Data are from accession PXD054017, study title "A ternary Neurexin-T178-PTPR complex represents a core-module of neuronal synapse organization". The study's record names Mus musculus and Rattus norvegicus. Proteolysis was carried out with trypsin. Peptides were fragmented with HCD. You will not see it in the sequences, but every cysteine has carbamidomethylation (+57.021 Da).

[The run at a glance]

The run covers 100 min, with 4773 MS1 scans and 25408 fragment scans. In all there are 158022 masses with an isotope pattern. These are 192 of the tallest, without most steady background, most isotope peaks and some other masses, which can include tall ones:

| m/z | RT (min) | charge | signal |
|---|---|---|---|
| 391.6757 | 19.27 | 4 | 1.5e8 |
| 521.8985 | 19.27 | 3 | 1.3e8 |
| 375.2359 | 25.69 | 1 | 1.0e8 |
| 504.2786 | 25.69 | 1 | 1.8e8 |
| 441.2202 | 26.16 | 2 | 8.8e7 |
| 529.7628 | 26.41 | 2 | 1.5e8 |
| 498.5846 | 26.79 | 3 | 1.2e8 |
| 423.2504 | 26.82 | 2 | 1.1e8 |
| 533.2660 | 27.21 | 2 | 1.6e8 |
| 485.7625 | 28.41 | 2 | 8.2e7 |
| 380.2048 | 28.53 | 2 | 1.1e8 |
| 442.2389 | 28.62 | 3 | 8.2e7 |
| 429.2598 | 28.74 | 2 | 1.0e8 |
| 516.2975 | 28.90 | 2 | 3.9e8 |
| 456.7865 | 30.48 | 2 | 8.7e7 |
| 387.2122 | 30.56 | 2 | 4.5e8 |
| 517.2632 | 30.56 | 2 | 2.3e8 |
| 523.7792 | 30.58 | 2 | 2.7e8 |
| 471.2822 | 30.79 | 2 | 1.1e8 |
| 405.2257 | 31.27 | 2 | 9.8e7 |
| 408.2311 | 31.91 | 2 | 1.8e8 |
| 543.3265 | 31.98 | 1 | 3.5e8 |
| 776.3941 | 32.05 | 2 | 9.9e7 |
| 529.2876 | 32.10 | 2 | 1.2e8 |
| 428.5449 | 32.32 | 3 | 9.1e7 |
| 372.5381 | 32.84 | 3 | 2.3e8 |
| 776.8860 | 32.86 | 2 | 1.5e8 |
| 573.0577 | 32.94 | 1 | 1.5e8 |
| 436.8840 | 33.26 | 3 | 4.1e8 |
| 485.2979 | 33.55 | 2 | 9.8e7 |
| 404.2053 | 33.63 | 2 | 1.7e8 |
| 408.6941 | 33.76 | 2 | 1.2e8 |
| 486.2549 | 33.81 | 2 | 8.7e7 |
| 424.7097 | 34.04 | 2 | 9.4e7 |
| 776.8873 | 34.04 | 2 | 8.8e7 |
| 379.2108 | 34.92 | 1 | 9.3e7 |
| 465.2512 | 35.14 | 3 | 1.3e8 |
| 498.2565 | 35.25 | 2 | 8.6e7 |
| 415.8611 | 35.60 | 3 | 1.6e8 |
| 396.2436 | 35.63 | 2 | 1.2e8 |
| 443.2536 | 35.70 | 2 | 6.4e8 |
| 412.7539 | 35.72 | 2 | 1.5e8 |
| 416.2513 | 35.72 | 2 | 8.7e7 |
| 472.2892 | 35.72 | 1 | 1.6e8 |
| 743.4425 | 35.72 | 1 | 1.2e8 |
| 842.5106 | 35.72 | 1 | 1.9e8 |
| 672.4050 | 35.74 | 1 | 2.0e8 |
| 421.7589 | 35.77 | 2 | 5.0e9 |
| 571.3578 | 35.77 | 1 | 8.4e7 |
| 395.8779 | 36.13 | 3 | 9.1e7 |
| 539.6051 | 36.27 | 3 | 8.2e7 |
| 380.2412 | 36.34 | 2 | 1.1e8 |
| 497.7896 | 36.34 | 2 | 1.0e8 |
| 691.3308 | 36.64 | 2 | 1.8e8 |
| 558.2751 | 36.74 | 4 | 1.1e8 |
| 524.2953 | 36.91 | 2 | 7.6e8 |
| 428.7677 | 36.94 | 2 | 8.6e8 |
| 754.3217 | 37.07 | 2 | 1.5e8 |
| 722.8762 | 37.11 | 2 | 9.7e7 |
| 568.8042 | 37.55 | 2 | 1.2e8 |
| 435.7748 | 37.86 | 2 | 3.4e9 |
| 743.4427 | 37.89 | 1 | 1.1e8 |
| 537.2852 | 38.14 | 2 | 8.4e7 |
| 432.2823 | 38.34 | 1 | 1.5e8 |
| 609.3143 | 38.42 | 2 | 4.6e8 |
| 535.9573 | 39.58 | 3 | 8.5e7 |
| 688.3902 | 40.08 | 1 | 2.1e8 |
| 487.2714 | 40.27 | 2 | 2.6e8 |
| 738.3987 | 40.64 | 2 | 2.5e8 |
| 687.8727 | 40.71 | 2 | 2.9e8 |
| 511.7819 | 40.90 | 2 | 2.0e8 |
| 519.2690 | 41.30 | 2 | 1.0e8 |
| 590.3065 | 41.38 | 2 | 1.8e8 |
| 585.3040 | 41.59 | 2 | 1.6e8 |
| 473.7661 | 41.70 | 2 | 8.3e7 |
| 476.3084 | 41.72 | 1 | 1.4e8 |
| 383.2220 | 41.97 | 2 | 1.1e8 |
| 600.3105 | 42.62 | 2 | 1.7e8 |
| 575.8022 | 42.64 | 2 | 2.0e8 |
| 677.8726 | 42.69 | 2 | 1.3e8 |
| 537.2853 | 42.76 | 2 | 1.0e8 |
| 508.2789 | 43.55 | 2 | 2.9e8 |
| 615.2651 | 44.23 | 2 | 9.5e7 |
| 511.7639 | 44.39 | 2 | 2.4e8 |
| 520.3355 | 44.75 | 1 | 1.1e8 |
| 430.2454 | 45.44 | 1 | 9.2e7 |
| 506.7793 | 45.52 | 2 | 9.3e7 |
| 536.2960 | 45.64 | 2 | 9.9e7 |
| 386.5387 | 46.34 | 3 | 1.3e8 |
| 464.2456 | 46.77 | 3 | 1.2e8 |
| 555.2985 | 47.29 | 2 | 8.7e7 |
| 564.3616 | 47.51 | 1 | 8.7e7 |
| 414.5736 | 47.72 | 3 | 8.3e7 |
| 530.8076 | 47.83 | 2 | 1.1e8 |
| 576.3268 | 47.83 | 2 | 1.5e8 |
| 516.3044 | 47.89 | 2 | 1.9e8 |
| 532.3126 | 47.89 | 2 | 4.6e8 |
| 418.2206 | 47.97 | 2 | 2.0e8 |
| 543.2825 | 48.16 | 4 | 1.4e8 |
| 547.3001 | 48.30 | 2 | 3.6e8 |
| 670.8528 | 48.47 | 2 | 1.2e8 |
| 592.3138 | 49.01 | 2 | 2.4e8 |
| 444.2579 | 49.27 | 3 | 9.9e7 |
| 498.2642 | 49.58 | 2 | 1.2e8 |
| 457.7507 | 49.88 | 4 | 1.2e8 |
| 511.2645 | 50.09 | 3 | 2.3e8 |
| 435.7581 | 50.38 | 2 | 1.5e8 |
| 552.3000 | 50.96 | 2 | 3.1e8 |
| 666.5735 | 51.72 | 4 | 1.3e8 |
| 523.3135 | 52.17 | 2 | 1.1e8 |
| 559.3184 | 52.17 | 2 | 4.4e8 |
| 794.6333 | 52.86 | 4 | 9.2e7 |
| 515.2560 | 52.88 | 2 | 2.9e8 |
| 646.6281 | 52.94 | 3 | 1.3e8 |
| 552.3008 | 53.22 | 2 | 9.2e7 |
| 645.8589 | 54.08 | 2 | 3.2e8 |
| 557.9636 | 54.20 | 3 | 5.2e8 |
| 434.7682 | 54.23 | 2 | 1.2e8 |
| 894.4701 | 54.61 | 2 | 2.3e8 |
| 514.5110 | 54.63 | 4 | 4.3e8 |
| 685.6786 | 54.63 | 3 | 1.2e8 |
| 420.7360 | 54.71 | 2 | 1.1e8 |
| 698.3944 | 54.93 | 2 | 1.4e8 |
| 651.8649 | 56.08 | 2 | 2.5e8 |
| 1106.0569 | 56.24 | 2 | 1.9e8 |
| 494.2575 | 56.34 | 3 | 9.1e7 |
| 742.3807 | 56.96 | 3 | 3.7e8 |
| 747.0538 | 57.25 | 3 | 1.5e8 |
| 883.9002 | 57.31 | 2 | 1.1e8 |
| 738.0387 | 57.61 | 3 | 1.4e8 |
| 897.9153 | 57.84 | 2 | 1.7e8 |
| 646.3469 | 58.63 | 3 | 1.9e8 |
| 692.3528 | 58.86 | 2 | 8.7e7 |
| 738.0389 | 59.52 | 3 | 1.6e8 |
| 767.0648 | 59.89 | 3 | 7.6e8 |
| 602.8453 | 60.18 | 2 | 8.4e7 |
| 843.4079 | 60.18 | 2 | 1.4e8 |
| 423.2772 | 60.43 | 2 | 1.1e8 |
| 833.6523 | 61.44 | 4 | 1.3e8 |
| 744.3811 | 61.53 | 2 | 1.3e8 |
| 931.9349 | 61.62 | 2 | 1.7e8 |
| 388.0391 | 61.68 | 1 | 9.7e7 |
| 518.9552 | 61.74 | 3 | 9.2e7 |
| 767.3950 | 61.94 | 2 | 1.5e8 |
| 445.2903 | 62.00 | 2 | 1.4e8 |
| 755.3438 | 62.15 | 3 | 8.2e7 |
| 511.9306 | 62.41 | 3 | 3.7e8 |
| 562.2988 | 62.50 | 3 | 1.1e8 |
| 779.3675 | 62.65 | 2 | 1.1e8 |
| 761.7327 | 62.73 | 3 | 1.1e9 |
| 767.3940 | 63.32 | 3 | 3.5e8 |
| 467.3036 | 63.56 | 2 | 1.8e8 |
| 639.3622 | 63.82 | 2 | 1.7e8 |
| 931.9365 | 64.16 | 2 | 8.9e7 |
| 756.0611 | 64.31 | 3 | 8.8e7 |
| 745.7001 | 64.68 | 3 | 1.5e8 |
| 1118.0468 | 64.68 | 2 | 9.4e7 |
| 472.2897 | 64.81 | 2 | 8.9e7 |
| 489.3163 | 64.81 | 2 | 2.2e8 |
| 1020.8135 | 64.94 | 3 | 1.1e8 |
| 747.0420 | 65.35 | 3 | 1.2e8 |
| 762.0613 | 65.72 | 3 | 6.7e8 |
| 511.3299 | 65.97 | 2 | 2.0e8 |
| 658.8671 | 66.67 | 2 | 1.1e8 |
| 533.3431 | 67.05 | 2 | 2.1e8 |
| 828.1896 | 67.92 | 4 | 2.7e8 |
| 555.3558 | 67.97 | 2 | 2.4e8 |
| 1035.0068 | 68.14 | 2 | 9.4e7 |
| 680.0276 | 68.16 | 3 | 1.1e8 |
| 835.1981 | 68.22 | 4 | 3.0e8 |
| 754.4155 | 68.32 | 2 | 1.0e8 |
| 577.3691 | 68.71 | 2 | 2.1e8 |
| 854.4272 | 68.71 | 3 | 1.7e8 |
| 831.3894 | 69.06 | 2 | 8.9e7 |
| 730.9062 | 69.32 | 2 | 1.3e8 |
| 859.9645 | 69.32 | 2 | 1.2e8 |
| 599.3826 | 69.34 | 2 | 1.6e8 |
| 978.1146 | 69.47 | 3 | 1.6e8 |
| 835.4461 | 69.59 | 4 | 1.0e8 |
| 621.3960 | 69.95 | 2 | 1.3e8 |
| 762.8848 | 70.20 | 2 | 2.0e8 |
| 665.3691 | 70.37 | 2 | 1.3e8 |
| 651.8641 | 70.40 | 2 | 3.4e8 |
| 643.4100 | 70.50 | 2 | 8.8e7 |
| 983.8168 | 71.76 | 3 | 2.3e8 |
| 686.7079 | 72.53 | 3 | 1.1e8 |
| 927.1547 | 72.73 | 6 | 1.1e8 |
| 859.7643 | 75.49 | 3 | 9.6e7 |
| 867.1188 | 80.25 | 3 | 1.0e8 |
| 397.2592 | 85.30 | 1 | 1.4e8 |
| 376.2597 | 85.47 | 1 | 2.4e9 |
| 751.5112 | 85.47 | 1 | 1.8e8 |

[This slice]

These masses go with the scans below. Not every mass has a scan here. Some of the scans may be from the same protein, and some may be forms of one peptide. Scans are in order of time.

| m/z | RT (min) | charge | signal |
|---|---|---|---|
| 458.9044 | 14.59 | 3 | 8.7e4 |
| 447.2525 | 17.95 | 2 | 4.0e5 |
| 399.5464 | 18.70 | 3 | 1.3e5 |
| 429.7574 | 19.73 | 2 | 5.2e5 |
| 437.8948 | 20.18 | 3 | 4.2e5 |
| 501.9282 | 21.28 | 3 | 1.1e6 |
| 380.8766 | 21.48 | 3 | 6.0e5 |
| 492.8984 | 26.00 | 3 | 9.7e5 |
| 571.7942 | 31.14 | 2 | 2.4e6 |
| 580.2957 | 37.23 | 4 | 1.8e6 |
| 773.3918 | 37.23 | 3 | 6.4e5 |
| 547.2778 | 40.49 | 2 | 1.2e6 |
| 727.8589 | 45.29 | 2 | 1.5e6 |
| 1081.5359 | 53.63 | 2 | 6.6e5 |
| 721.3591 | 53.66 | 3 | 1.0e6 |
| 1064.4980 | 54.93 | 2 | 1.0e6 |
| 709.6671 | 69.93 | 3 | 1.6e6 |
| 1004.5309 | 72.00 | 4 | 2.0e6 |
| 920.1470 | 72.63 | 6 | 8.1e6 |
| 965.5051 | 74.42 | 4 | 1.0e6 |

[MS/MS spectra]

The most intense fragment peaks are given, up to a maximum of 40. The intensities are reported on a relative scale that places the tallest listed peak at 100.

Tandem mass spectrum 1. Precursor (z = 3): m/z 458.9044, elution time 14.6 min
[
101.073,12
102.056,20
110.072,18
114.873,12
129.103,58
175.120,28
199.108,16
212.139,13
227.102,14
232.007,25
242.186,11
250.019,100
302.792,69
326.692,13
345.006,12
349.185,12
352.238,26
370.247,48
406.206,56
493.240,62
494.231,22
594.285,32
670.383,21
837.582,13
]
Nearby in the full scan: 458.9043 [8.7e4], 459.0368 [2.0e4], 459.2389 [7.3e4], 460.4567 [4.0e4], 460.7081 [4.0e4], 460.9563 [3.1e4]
Possible sequences:
* KLQPEGQTSGSSR [0.99]
Fragment matches:
[
101.073,12 (immonium Q)
102.056,20 (immonium E)
110.072,18 (?)
114.873,12 (?)
129.103,58 (?)
175.120,28 (y1)
199.108,16 (int. PE-28)
212.139,13 (?)
227.102,14 (int. PE)
232.007,25 (?)
242.186,11 (b2)
250.019,100 (?)
302.792,69 (?)
326.692,13 (?)
345.006,12 (?)
349.185,12 (y3)
352.238,26 (b3-18)
370.247,48 (b3)
406.206,56 (y4)
493.240,62 (y5)
494.231,22 (y10-18^2)
594.285,32 (y6)
670.383,21 (?)
837.582,13 (?)
]

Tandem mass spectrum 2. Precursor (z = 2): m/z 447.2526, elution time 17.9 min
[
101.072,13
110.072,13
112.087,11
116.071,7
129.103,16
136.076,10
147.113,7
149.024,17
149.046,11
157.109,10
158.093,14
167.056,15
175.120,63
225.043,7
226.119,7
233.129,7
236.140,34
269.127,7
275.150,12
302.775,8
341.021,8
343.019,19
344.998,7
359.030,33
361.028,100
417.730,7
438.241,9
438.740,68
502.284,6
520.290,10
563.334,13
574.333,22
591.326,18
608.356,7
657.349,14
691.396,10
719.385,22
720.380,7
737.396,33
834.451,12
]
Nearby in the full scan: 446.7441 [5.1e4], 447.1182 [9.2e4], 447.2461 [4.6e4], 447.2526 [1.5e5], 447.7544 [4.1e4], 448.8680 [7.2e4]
Possible sequences:
* RYLSAQR [0.99]
Fragment matches:
[
101.072,13 (immonium Q)
110.072,13 (?)
112.087,11 (immonium R-17)
116.071,7 (?)
129.103,16 (?)
136.076,10 (immonium Y)
147.113,7 (?)
149.024,17 (?)
149.046,11 (?)
157.109,10 (y1-18)
158.093,14 (y1-17)
167.056,15 (?)
175.120,63 (y1)
225.043,7 (?)
226.119,7 (?)
233.129,7 (?)
236.140,34 (?)
269.127,7 (?)
275.150,12 (?)
302.775,8 (?)
341.021,8 (?)
343.019,19 (?)
344.998,7 (?)
359.030,33 (?)
361.028,100 (?)
417.730,7 (?)
438.241,9 (?)
438.740,68 (p-17^2)
502.284,6 (b4-18)
520.290,10 (b4)
563.334,13 (a5)
574.333,22 (y5)
591.326,18 (b5)
608.356,7 (?)
657.349,14 (?)
691.396,10 (a6)
719.385,22 (b6)
720.380,7 (?)
737.396,33 (y6)
834.451,12 (?)
]

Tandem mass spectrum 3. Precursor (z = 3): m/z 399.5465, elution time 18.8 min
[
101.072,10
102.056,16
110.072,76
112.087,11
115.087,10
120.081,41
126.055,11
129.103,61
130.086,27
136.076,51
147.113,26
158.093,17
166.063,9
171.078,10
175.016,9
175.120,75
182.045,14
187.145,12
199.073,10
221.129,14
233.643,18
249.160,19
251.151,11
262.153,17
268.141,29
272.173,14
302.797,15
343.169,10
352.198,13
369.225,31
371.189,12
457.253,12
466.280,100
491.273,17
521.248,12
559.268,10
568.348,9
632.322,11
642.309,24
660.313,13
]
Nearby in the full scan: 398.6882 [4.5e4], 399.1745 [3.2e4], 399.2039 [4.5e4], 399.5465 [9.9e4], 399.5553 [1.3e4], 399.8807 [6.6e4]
Possible sequences:
* IRECTAPPPR [0.99]
Fragment matches:
[
101.072,10 (?)
102.056,16 (immonium E)
110.072,76 (?)
112.087,11 (immonium R-17)
115.087,10 (?)
120.081,41 (?)
126.055,11 (?)
129.103,61 (?)
130.086,27 (?)
136.076,51 (?)
147.113,26 (?)
158.093,17 (y1-17)
166.063,9 (?)
171.078,10 (?)
175.016,9 (?)
175.120,75 (y1)
182.045,14 (?)
187.145,12 (?)
199.073,10 (?)
221.129,14 (?)
233.643,18 (y4^2)
249.160,19 (?)
251.151,11 (?)
262.153,17 (?)
268.141,29 (?)
272.173,14 (y2)
302.797,15 (?)
343.169,10 (?)
352.198,13 (y3-17)
369.225,31 (y3)
371.189,12 (?)
457.253,12 (?)
466.280,100 (y4)
491.273,17 (?)
521.248,12 (?)
559.268,10 (b4)
568.348,9 (?)
632.322,11 (a5)
642.309,24 (b5-18)
660.313,13 (b5)
]

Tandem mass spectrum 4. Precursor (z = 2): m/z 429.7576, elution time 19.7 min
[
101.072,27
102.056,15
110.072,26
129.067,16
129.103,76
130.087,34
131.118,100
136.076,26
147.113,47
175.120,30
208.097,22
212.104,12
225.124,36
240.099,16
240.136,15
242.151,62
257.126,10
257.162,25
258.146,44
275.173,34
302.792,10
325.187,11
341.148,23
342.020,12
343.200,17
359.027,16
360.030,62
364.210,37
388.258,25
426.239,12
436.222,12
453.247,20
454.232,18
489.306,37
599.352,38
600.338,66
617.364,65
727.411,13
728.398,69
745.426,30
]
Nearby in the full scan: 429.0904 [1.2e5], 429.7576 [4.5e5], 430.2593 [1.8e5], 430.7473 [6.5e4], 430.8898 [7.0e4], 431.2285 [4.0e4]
Possible sequences:
* LQQTLQK [0.99]
Fragment matches:
[
101.072,27 (immonium Q)
102.056,15 (?)
110.072,26 (?)
129.067,16 (?)
129.103,76 (y1-18)
130.087,34 (y1-17)
131.118,100 (?)
136.076,26 (?)
147.113,47 (y1)
175.120,30 (?)
208.097,22 (?)
212.104,12 (?)
225.124,36 (b2-17)
240.099,16 (?)
240.136,15 (?)
242.151,62 (b2)
257.126,10 (int. QQ)
257.162,25 (y2-18)
258.146,44 (y2-17)
275.173,34 (y2)
302.792,10 (?)
325.187,11 (int. QTL-18)
341.148,23 (?)
342.020,12 (?)
343.200,17 (int. QTL)
359.027,16 (?)
360.030,62 (?)
364.210,37 (y6-18^2)
388.258,25 (y3)
426.239,12 (?)
436.222,12 (?)
453.247,20 (b4-18)
454.232,18 (b4-17)
489.306,37 (y4)
599.352,38 (y5-18)
600.338,66 (y5-17)
617.364,65 (y5)
727.411,13 (y6-18)
728.398,69 (y6-17)
745.426,30 (y6)
]

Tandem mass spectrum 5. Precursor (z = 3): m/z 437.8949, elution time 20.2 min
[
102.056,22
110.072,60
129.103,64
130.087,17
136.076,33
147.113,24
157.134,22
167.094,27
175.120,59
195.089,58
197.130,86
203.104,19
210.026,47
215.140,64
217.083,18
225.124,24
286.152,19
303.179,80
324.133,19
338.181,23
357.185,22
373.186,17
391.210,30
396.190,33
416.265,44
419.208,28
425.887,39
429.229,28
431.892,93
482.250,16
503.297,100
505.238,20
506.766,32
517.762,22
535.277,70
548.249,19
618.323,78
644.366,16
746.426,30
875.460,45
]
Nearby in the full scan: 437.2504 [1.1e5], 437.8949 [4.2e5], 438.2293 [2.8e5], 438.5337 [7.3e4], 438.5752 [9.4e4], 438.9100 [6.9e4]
Possible sequences:
* ELGHEKDSLQR [0.99]
Fragment matches:
[
102.056,22 (a1)
110.072,60 (immonium H)
129.103,64 (?)
130.087,17 (?)
136.076,33 (?)
147.113,24 (?)
157.134,22 (?)
167.094,27 (int. GH-28)
175.120,59 (y1)
195.089,58 (int. GH)
197.130,86 (?)
203.104,19 (?)
210.026,47 (?)
215.140,64 (a2)
217.083,18 (?)
225.124,24 (b2-18)
286.152,19 (y2-17)
303.179,80 (y2)
324.133,19 (int. GHE)
338.181,23 (y8^3)
357.185,22 (y9^3)
373.186,17 (?)
391.210,30 (?)
396.190,33 (b7-18^2)
416.265,44 (y3)
419.208,28 (b4-18)
425.887,39 (?)
429.229,28 (y7-18^2)
431.892,93 (p-18^3)
482.250,16 (?)
503.297,100 (y4)
505.238,20 (?)
506.766,32 (y8^2)
517.762,22 (?)
535.277,70 (y9^2)
548.249,19 (b5-18)
618.323,78 (y5)
644.366,16 (?)
746.426,30 (y6)
875.460,45 (y7)
]

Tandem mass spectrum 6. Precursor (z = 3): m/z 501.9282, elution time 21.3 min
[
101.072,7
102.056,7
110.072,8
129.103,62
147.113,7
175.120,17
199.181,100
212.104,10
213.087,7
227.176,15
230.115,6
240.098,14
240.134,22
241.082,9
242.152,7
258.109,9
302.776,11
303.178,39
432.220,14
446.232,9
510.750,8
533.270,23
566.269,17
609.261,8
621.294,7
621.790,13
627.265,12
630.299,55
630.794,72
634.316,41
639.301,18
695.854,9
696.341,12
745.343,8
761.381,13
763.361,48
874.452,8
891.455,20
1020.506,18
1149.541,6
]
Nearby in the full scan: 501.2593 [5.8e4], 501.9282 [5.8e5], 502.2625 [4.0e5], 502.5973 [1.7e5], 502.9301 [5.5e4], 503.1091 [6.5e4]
Possible sequences:
* LIQEEKETTEQR [0.99]
Fragment matches:
[
101.072,7 (immonium Q)
102.056,7 (immonium E)
110.072,8 (?)
129.103,62 (?)
147.113,7 (?)
175.120,17 (y1)
199.181,100 (a2)
212.104,10 (?)
213.087,7 (?)
227.176,15 (b2)
230.115,6 (int. QE-28)
240.098,14 (int. QE-18)
240.134,22 (?)
241.082,9 (?)
242.152,7 (int. IQ)
258.109,9 (int. QE)
302.776,11 (?)
303.178,39 (y2)
432.220,14 (y3)
446.232,9 (y7^2)
510.750,8 (y8^2)
533.270,23 (y4)
566.269,17 (y9-18^2)
609.261,8 (?)
621.294,7 (?)
621.790,13 (?)
627.265,12 (?)
630.299,55 (y10-18^2)
630.794,72 (y10-17^2)
634.316,41 (y5)
639.301,18 (y10^2)
695.854,9 (y11^2)
696.341,12 (?)
745.343,8 (y6-18)
761.381,13 (?)
763.361,48 (y6)
874.452,8 (?)
891.455,20 (y7)
1020.506,18 (y8)
1149.541,6 (y9)
]

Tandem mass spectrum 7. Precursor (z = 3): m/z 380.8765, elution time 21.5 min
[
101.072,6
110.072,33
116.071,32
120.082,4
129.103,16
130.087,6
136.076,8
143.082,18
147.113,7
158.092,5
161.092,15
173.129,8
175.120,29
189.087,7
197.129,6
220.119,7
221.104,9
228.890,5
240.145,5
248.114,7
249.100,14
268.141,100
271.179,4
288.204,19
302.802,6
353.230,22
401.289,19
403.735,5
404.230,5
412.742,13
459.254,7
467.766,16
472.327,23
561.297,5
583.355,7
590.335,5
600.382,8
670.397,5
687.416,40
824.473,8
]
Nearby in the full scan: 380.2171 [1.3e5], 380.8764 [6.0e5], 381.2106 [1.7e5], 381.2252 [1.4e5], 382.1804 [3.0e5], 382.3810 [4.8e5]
Possible sequences:
* STQHSQALLR [0.99]
Fragment matches:
[
101.072,6 (immonium Q)
110.072,33 (immonium H)
116.071,32 (?)
120.082,4 (?)
129.103,16 (?)
130.087,6 (?)
136.076,8 (?)
143.082,18 (?)
147.113,7 (?)
158.092,5 (y1-17)
161.092,15 (a2)
173.129,8 (?)
175.120,29 (y1)
189.087,7 (b2)
197.129,6 (?)
220.119,7 (?)
221.104,9 (?)
228.890,5 (?)
240.145,5 (?)
248.114,7 (?)
249.100,14 (?)
268.141,100 (?)
271.179,4 (y2-17)
288.204,19 (y2)
302.802,6 (?)
353.230,22 (?)
401.289,19 (y3)
403.735,5 (y7-18^2)
404.230,5 (y7-17^2)
412.742,13 (y7^2)
459.254,7 (?)
467.766,16 (y8-18^2)
472.327,23 (y4)
561.297,5 (?)
583.355,7 (y5-17)
590.335,5 (?)
600.382,8 (y5)
670.397,5 (y6-17)
687.416,40 (y6)
824.473,8 (y7)
]

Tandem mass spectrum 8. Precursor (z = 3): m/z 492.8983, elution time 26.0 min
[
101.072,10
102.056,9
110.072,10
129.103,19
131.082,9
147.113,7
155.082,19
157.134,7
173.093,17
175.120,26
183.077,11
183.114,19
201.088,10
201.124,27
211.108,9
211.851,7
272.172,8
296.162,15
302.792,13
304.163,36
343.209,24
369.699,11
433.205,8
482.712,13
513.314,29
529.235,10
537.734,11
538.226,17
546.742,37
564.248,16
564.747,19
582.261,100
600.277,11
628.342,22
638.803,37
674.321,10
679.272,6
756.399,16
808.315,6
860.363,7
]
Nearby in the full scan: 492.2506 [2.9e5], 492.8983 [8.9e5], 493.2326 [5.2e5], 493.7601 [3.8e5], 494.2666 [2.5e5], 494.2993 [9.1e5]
Possible sequences:
* EALAQREDMEER [0.99]
Fragment matches:
[
101.072,10 (immonium Q)
102.056,9 (a1)
110.072,10 (?)
129.103,19 (?)
131.082,9 (?)
147.113,7 (?)
155.082,19 (?)
157.134,7 (?)
173.093,17 (a2)
175.120,26 (y1)
183.077,11 (b2-18)
183.114,19 (?)
201.088,10 (b2)
201.124,27 (?)
211.108,9 (?)
211.851,7 (?)
272.172,8 (?)
296.162,15 (b3-18)
302.792,13 (?)
304.163,36 (y2)
343.209,24 (?)
369.699,11 (?)
433.205,8 (y3)
482.712,13 (y7^2)
513.314,29 (?)
529.235,10 (int. QRED)
537.734,11 (y8-18^2)
538.226,17 (y8-17^2)
546.742,37 (y8^2)
564.248,16 (y4)
564.747,19 (?)
582.261,100 (y9^2)
600.277,11 (?)
628.342,22 (?)
638.803,37 (y10^2)
674.321,10 (y11^2)
679.272,6 (y5)
756.399,16 (?)
808.315,6 (y6)
860.363,7 (?)
]

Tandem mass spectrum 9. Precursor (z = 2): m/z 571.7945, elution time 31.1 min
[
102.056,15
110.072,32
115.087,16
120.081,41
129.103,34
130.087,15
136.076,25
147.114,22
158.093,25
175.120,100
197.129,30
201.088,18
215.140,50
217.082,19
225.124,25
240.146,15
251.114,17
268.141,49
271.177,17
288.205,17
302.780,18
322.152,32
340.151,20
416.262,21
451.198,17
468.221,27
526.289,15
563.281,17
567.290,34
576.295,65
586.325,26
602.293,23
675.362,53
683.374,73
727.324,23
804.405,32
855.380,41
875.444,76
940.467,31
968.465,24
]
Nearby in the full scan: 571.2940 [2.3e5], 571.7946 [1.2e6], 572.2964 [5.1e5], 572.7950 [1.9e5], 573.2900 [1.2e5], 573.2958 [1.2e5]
Possible sequences:
* (pyro)-QRAEVCQLR [0.99]
Fragment matches:
[
102.056,15 (immonium E)
110.072,32 (?)
115.087,16 (?)
120.081,41 (?)
129.103,34 (?)
130.087,15 (?)
136.076,25 (?)
147.114,22 (?)
158.093,25 (y1-17)
175.120,100 (y1)
197.129,30 (?)
201.088,18 (int. AE)
215.140,50 (?)
217.082,19 (?)
225.124,25 (?)
240.146,15 (a2)
251.114,17 (b2-17)
268.141,49 (b2)
271.177,17 (y2-17)
288.205,17 (y2)
302.780,18 (?)
322.152,32 (b3-17)
340.151,20 (?)
416.262,21 (y3)
451.198,17 (b4-17)
468.221,27 (b4)
526.289,15 (?)
563.281,17 (p-17^2)
567.290,34 (b5)
576.295,65 (y4)
586.325,26 (?)
602.293,23 (?)
675.362,53 (y5)
683.374,73 (?)
727.324,23 (b6)
804.405,32 (y6)
855.380,41 (b7)
875.444,76 (y7)
940.467,31 (a8)
968.465,24 (b8)
]

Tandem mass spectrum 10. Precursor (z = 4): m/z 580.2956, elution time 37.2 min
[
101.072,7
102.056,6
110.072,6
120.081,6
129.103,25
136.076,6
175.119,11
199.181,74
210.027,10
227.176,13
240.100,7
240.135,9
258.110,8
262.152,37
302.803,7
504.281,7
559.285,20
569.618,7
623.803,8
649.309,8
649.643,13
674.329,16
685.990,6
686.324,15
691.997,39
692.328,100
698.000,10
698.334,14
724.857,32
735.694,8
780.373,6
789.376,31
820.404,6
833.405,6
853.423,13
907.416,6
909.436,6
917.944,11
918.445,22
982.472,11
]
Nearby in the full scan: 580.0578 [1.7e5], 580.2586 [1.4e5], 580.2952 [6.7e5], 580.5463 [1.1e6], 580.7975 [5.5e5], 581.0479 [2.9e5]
Against scan 6, this peptide measures about 814.39 Da heavier. Shared peaks include scan 6's b2 and y1. Moved by the same mass, divided by the ion's charge: scan 6's y7^2 to 853.42 (y14^2 here), y8^2 to 917.94 (y15^2 here).
Possible sequences:
* LIQEEKETTEQRAEELESR [0.99]
Fragment matches:
[
101.072,7 (immonium Q)
102.056,6 (immonium E)
110.072,6 (?)
120.081,6 (?)
129.103,25 (?)
136.076,6 (?)
175.119,11 (y1)
199.181,74 (a2)
210.027,10 (?)
227.176,13 (b2)
240.100,7 (int. QE-18)
240.135,9 (?)
258.110,8 (int. QE)
262.152,37 (y2)
302.803,7 (?)
504.281,7 (y4)
559.285,20 (y9^2)
569.618,7 (?)
623.803,8 (y10^2)
649.309,8 (?)
649.643,13 (?)
674.329,16 (y11^2)
685.990,6 (?)
686.324,15 (?)
691.997,39 (?)
692.328,100 (?)
698.000,10 (y17^3)
698.334,14 (y17^3 iso1)
724.857,32 (y12^2)
735.694,8 (y18^3)
780.373,6 (y13-18^2)
789.376,31 (y13^2)
820.404,6 (?)
833.405,6 (y7)
853.423,13 (y14^2)
907.416,6 (?)
909.436,6 (y15-17^2)
917.944,11 (y15^2)
918.445,22 (y15^2 iso1)
982.472,11 (y16^2)
]

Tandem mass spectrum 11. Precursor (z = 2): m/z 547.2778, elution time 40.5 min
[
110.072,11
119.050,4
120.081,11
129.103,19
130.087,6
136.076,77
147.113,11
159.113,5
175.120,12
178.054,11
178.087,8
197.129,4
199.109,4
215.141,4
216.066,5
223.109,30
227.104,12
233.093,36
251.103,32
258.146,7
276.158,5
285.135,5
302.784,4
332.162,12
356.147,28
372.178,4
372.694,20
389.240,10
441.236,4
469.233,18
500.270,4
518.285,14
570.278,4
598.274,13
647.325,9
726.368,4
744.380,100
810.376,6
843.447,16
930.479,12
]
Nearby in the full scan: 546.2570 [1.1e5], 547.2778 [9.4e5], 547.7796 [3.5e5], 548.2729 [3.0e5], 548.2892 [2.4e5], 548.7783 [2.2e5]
Possible sequences:
* YSVPEELEK [0.99]
Fragment matches:
[
110.072,11 (?)
119.050,4 (?)
120.081,11 (?)
129.103,19 (y1-18)
130.087,6 (y1-17)
136.076,77 (immonium Y)
147.113,11 (y1)
159.113,5 (?)
175.120,12 (?)
178.054,11 (?)
178.087,8 (?)
197.129,4 (int. VP)
199.109,4 (int. PE-28)
215.141,4 (?)
216.066,5 (?)
223.109,30 (a2)
227.104,12 (int. PE)
233.093,36 (b2-18)
251.103,32 (b2)
258.146,7 (y2-18)
276.158,5 (y2)
285.135,5 (?)
302.784,4 (?)
332.162,12 (b3-18)
356.147,28 (int. PEE)
372.178,4 (int. EEL)
372.694,20 (y6^2)
389.240,10 (y3)
441.236,4 (?)
469.233,18 (int. PEEL)
500.270,4 (y4-18)
518.285,14 (y4)
570.278,4 (?)
598.274,13 (int. PEELE)
647.325,9 (y5)
726.368,4 (y6-18)
744.380,100 (y6)
810.376,6 (?)
843.447,16 (y7)
930.479,12 (y8)
]

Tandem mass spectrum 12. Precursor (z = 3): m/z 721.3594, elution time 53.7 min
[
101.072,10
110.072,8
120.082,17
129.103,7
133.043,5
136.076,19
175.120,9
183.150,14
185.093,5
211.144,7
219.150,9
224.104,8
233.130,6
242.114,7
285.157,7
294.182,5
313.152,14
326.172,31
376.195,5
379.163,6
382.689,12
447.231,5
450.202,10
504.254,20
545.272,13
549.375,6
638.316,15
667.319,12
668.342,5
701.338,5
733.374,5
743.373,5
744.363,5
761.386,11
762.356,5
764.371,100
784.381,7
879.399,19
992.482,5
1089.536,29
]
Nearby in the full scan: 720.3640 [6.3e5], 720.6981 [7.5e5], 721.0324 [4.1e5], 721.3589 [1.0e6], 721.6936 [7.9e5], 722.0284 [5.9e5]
Possible sequences:
* YSQAPTLPSGAPLDPYGAGSGR [0.99]
Fragment matches:
[
101.072,10 (immonium Q)
110.072,8 (?)
120.082,17 (?)
129.103,7 (?)
133.043,5 (?)
136.076,19 (immonium Y)
175.120,9 (y1)
183.150,14 (int. LP-28)
185.093,5 (int. PS)
211.144,7 (int. LP)
219.150,9 (?)
224.104,8 (int. PSG-18)
233.130,6 (?)
242.114,7 (int. PSG)
285.157,7 (?)
294.182,5 (?)
313.152,14 (int. PSGA)
326.172,31 (int. PLD)
376.195,5 (y4)
379.163,6 (b3)
382.689,12 (y8^2)
447.231,5 (y5)
450.202,10 (b4)
504.254,20 (y6)
545.272,13 (y11^2)
549.375,6 (?)
638.316,15 (?)
667.319,12 (y7)
668.342,5 (?)
701.338,5 (y15^2)
733.374,5 (?)
743.373,5 (b7-18)
744.363,5 (b7-17)
761.386,11 (b7)
762.356,5 (?)
764.371,100 (y8)
784.381,7 (?)
879.399,19 (y9)
992.482,5 (y10)
1089.536,29 (y11)
]

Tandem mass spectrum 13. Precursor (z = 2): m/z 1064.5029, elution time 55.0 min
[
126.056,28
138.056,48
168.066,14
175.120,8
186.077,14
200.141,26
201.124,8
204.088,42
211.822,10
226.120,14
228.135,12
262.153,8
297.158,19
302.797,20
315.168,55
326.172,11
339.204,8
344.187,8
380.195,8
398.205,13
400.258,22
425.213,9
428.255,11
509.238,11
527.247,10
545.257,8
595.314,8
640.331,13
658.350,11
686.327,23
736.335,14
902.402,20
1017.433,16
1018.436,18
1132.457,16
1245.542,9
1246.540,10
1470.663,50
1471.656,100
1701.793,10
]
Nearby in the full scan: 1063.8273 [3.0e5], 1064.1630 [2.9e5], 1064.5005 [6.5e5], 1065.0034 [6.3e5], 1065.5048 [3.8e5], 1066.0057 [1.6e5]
Possible sequences:
* LSNITEPQLDDTDFNYSR [0.99]
Fragment matches:
[
126.056,28 (?)
138.056,48 (?)
168.066,14 (?)
175.120,8 (y1)
186.077,14 (?)
200.141,26 (?)
201.124,8 (b2)
204.088,42 (?)
211.822,10 (?)
226.120,14 (?)
228.135,12 (?)
262.153,8 (y2)
297.158,19 (b3-18)
302.797,20 (?)
315.168,55 (b3)
326.172,11 (?)
339.204,8 (int. PQL)
344.187,8 (?)
380.195,8 (?)
398.205,13 (?)
400.258,22 (a4)
425.213,9 (y3)
428.255,11 (b4)
509.238,11 (?)
527.247,10 (?)
545.257,8 (?)
595.314,8 (?)
640.331,13 (b6-18)
658.350,11 (b6)
686.327,23 (y5)
736.335,14 (?)
902.402,20 (y7)
1017.433,16 (y8)
1018.436,18 (y8 iso1)
1132.457,16 (y9)
1245.542,9 (y10)
1246.540,10 (y10 iso1)
1470.663,50 (y12)
1471.656,100 (?)
1701.793,10 (?)
]

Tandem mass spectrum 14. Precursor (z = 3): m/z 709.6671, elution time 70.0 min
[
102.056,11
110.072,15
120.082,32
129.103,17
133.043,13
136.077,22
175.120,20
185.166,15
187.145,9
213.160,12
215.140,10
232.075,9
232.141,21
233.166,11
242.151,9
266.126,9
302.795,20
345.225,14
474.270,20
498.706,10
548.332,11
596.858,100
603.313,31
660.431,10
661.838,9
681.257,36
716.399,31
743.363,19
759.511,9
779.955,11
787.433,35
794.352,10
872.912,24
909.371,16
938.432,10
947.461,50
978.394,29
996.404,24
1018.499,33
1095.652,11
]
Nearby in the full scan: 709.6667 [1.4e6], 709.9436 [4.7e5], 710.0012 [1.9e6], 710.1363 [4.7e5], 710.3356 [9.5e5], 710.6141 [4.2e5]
Possible sequences:
* HQQDGDLDSLACALEEIGR [0.99]
Fragment matches:
[
102.056,11 (immonium E)
110.072,15 (immonium H)
120.082,32 (?)
129.103,17 (?)
133.043,13 (immonium C(cam))
136.077,22 (?)
175.120,20 (y1)
185.166,15 (?)
187.145,9 (?)
213.160,12 (?)
215.140,10 (?)
232.075,9 (int. AC)
232.141,21 (y2)
233.166,11 (?)
242.151,9 (?)
266.126,9 (b2)
302.795,20 (?)
345.225,14 (y3)
474.270,20 (y4)
498.706,10 (b9^2)
548.332,11 (?)
596.858,100 (?)
603.313,31 (y5)
660.431,10 (?)
661.838,9 (?)
681.257,36 (b6)
716.399,31 (y6)
743.363,19 (?)
759.511,9 (?)
779.955,11 (?)
787.433,35 (y7)
794.352,10 (b7)
872.912,24 (?)
909.371,16 (b8)
938.432,10 (?)
947.461,50 (y8)
978.394,29 (b9-18)
996.404,24 (b9)
1018.499,33 (y9)
1095.652,11 (?)
]

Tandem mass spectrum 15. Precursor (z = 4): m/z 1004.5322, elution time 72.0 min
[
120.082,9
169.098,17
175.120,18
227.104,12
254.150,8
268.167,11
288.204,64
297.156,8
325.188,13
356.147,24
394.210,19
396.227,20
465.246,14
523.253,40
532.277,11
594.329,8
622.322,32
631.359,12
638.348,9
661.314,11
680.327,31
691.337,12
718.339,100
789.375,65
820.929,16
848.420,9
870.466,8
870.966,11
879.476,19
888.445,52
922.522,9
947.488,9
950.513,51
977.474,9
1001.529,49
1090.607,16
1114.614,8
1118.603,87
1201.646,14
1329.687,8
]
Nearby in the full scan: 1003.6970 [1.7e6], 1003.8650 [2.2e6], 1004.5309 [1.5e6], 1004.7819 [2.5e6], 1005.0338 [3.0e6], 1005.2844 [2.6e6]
Possible sequences:
* RVEFVTFAPAPPAQEVPEEPVGAPAVQSILVAGEEDIR [0.90]
Fragment matches:
[
120.082,9 (immonium F)
169.098,17 (int. AP)
175.120,18 (y1)
227.104,12 (int. PE)
254.150,8 (int. PVG)
268.167,11 (int. PAV)
288.204,64 (y2)
297.156,8 (int. PAQ)
325.188,13 (int. PVGA)
356.147,24 (int. PEE)
394.210,19 (int. PPAQ)
396.227,20 (int. PAVQ)
465.246,14 (?)
523.253,40 (int. PPAQE)
532.277,11 (y4)
594.329,8 (?)
622.322,32 (int. PPAQEV)
631.359,12 (b5)
638.348,9 (?)
661.314,11 (y5)
680.327,31 (?)
691.337,12 (?)
718.339,100 (y6)
789.375,65 (y7)
820.929,16 (b15^2)
848.420,9 (?)
870.466,8 (b16^2)
870.966,11 (b16^2 iso1)
879.476,19 (b7)
888.445,52 (y8)
922.522,9 (a8)
947.488,9 (?)
950.513,51 (b8)
977.474,9 (?)
1001.529,49 (y9)
1090.607,16 (a10)
1114.614,8 (y10)
1118.603,87 (b10)
1201.646,14 (y11)
1329.687,8 (?)
]

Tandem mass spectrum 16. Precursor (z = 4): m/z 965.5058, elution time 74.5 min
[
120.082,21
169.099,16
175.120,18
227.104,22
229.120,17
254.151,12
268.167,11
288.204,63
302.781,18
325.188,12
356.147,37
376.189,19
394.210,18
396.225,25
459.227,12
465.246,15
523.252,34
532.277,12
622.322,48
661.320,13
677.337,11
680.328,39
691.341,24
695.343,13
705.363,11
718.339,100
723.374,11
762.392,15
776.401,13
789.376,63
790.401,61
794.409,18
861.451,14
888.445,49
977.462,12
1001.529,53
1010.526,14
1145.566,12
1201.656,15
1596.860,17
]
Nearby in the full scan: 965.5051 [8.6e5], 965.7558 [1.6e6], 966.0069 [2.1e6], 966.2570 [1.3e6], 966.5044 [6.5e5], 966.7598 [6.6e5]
Compared with scan 15, this peptide measures about 156.11 Da lighter. Recurring here: that scan's y2, y4, y5, y6, y7, y8, y9 and y11. Moved by the same mass: scan 15's b7 to 723.37 (b6 here), b8 to 794.41 (b7 here).
Possible sequences:
* VEFVTFAPAPPAQEVPEEPVGAPAVQSILVAGEEDIR [0.90]
Fragment matches:
[
120.082,21 (immonium F)
169.099,16 (int. AP)
175.120,18 (y1)
227.104,22 (int. PE)
229.120,17 (b2)
254.151,12 (int. PVG)
268.167,11 (int. PAV)
288.204,63 (y2)
302.781,18 (?)
325.188,12 (int. PVGA)
356.147,37 (int. PEE)
376.189,19 (b3)
394.210,18 (int. PPAQ)
396.225,25 (int. PAVQ)
459.227,12 (?)
465.246,15 (?)
523.252,34 (int. PPAQE)
532.277,12 (y4)
622.322,48 (int. PPAQEV)
661.320,13 (y5)
677.337,11 (?)
680.328,39 (?)
691.341,24 (?)
695.343,13 (?)
705.363,11 (b6-18)
718.339,100 (y6)
723.374,11 (b6)
762.392,15 (?)
776.401,13 (b7-18)
789.376,63 (y7)
790.401,61 (?)
794.409,18 (b7)
861.451,14 (?)
888.445,49 (y8)
977.462,12 (?)
1001.529,53 (y9)
1010.526,14 (?)
1145.566,12 (?)
1201.656,15 (y11)
1596.860,17 (y15)
]

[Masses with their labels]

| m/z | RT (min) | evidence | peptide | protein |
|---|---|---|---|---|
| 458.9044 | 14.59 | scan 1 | KLQPEGQTSGSSR | Ppfia3 |
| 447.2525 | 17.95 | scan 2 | RYLSAQR | Ppfia3 (or a close relative) |
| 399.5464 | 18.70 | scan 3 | IRECTAPPPR | Unc5d |
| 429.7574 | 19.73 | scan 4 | LQQTLQK | Ppfia3 |
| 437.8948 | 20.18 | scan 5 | ELGHEKDSLQR | Ppfia3 |
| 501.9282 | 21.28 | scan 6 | LIQEEKETTEQR | Ppfia3 |
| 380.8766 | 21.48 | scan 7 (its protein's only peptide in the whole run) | STQHSQALLR | Klhl22 (rests on one peptide) |
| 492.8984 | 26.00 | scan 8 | EALAQREDMEER | Ppfia3 |
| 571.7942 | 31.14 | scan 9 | (pyro)-QRAEVCQLR | Ppfia3 |
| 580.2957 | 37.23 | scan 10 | LIQEEKETTEQRAEELESR | Ppfia3 |
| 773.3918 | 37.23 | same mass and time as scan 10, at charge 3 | LIQEEKETTEQRAEELESR | Ppfia3 |
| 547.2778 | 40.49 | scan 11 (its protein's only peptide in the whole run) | YSVPEELEK | Pcdhga4 (rests on one peptide) |
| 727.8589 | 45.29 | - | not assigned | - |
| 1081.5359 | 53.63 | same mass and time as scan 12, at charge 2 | YSQAPTLPSGAPLDPYGAGSGR | Ppfia3 |
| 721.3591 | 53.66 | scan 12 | YSQAPTLPSGAPLDPYGAGSGR | Ppfia3 |
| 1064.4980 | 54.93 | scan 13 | LSNITEPQLDDTDFNYSR | Unc5d |
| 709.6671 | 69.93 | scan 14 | HQQDGDLDSLACALEEIGR | Unc5d |
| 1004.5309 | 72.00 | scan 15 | RVEFVTFAPAPPAQEVPEEPVGAPAVQSILVAGEEDIR | a variant or close relative of Tmem132a |
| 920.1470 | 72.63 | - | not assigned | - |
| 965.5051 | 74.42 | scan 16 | VEFVTFAPAPPAQEVPEEPVGAPAVQSILVAGEEDIR | a variant or close relative of Tmem132a |

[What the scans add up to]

- Scans 1, 2, 4, 5, 6, 8, 9, 10 and 12: 9 peptides of Liprin-alpha-3 (Ppfia3, P60469, Mus musculus). These scans cover residues 62-72, 245-253, 293-304, 311-317, 361-367, 518-539, 619-637 and 1171-1183 of its 1194 residues. 1 of the peptides could also come from a close relative.
- Scans 3, 13 and 14: 3 peptides of Netrin receptor UNC5D (Unc5d, F1LW30, Rattus norvegicus). These scans cover residues 327-336, 912-930 and 935-952 of its 956 residues.
- Scans 15 and 16: 2 peptides of Transmembrane protein 132A (Tmem132a, Q80WF4, Rattus norvegicus) or of its close relatives.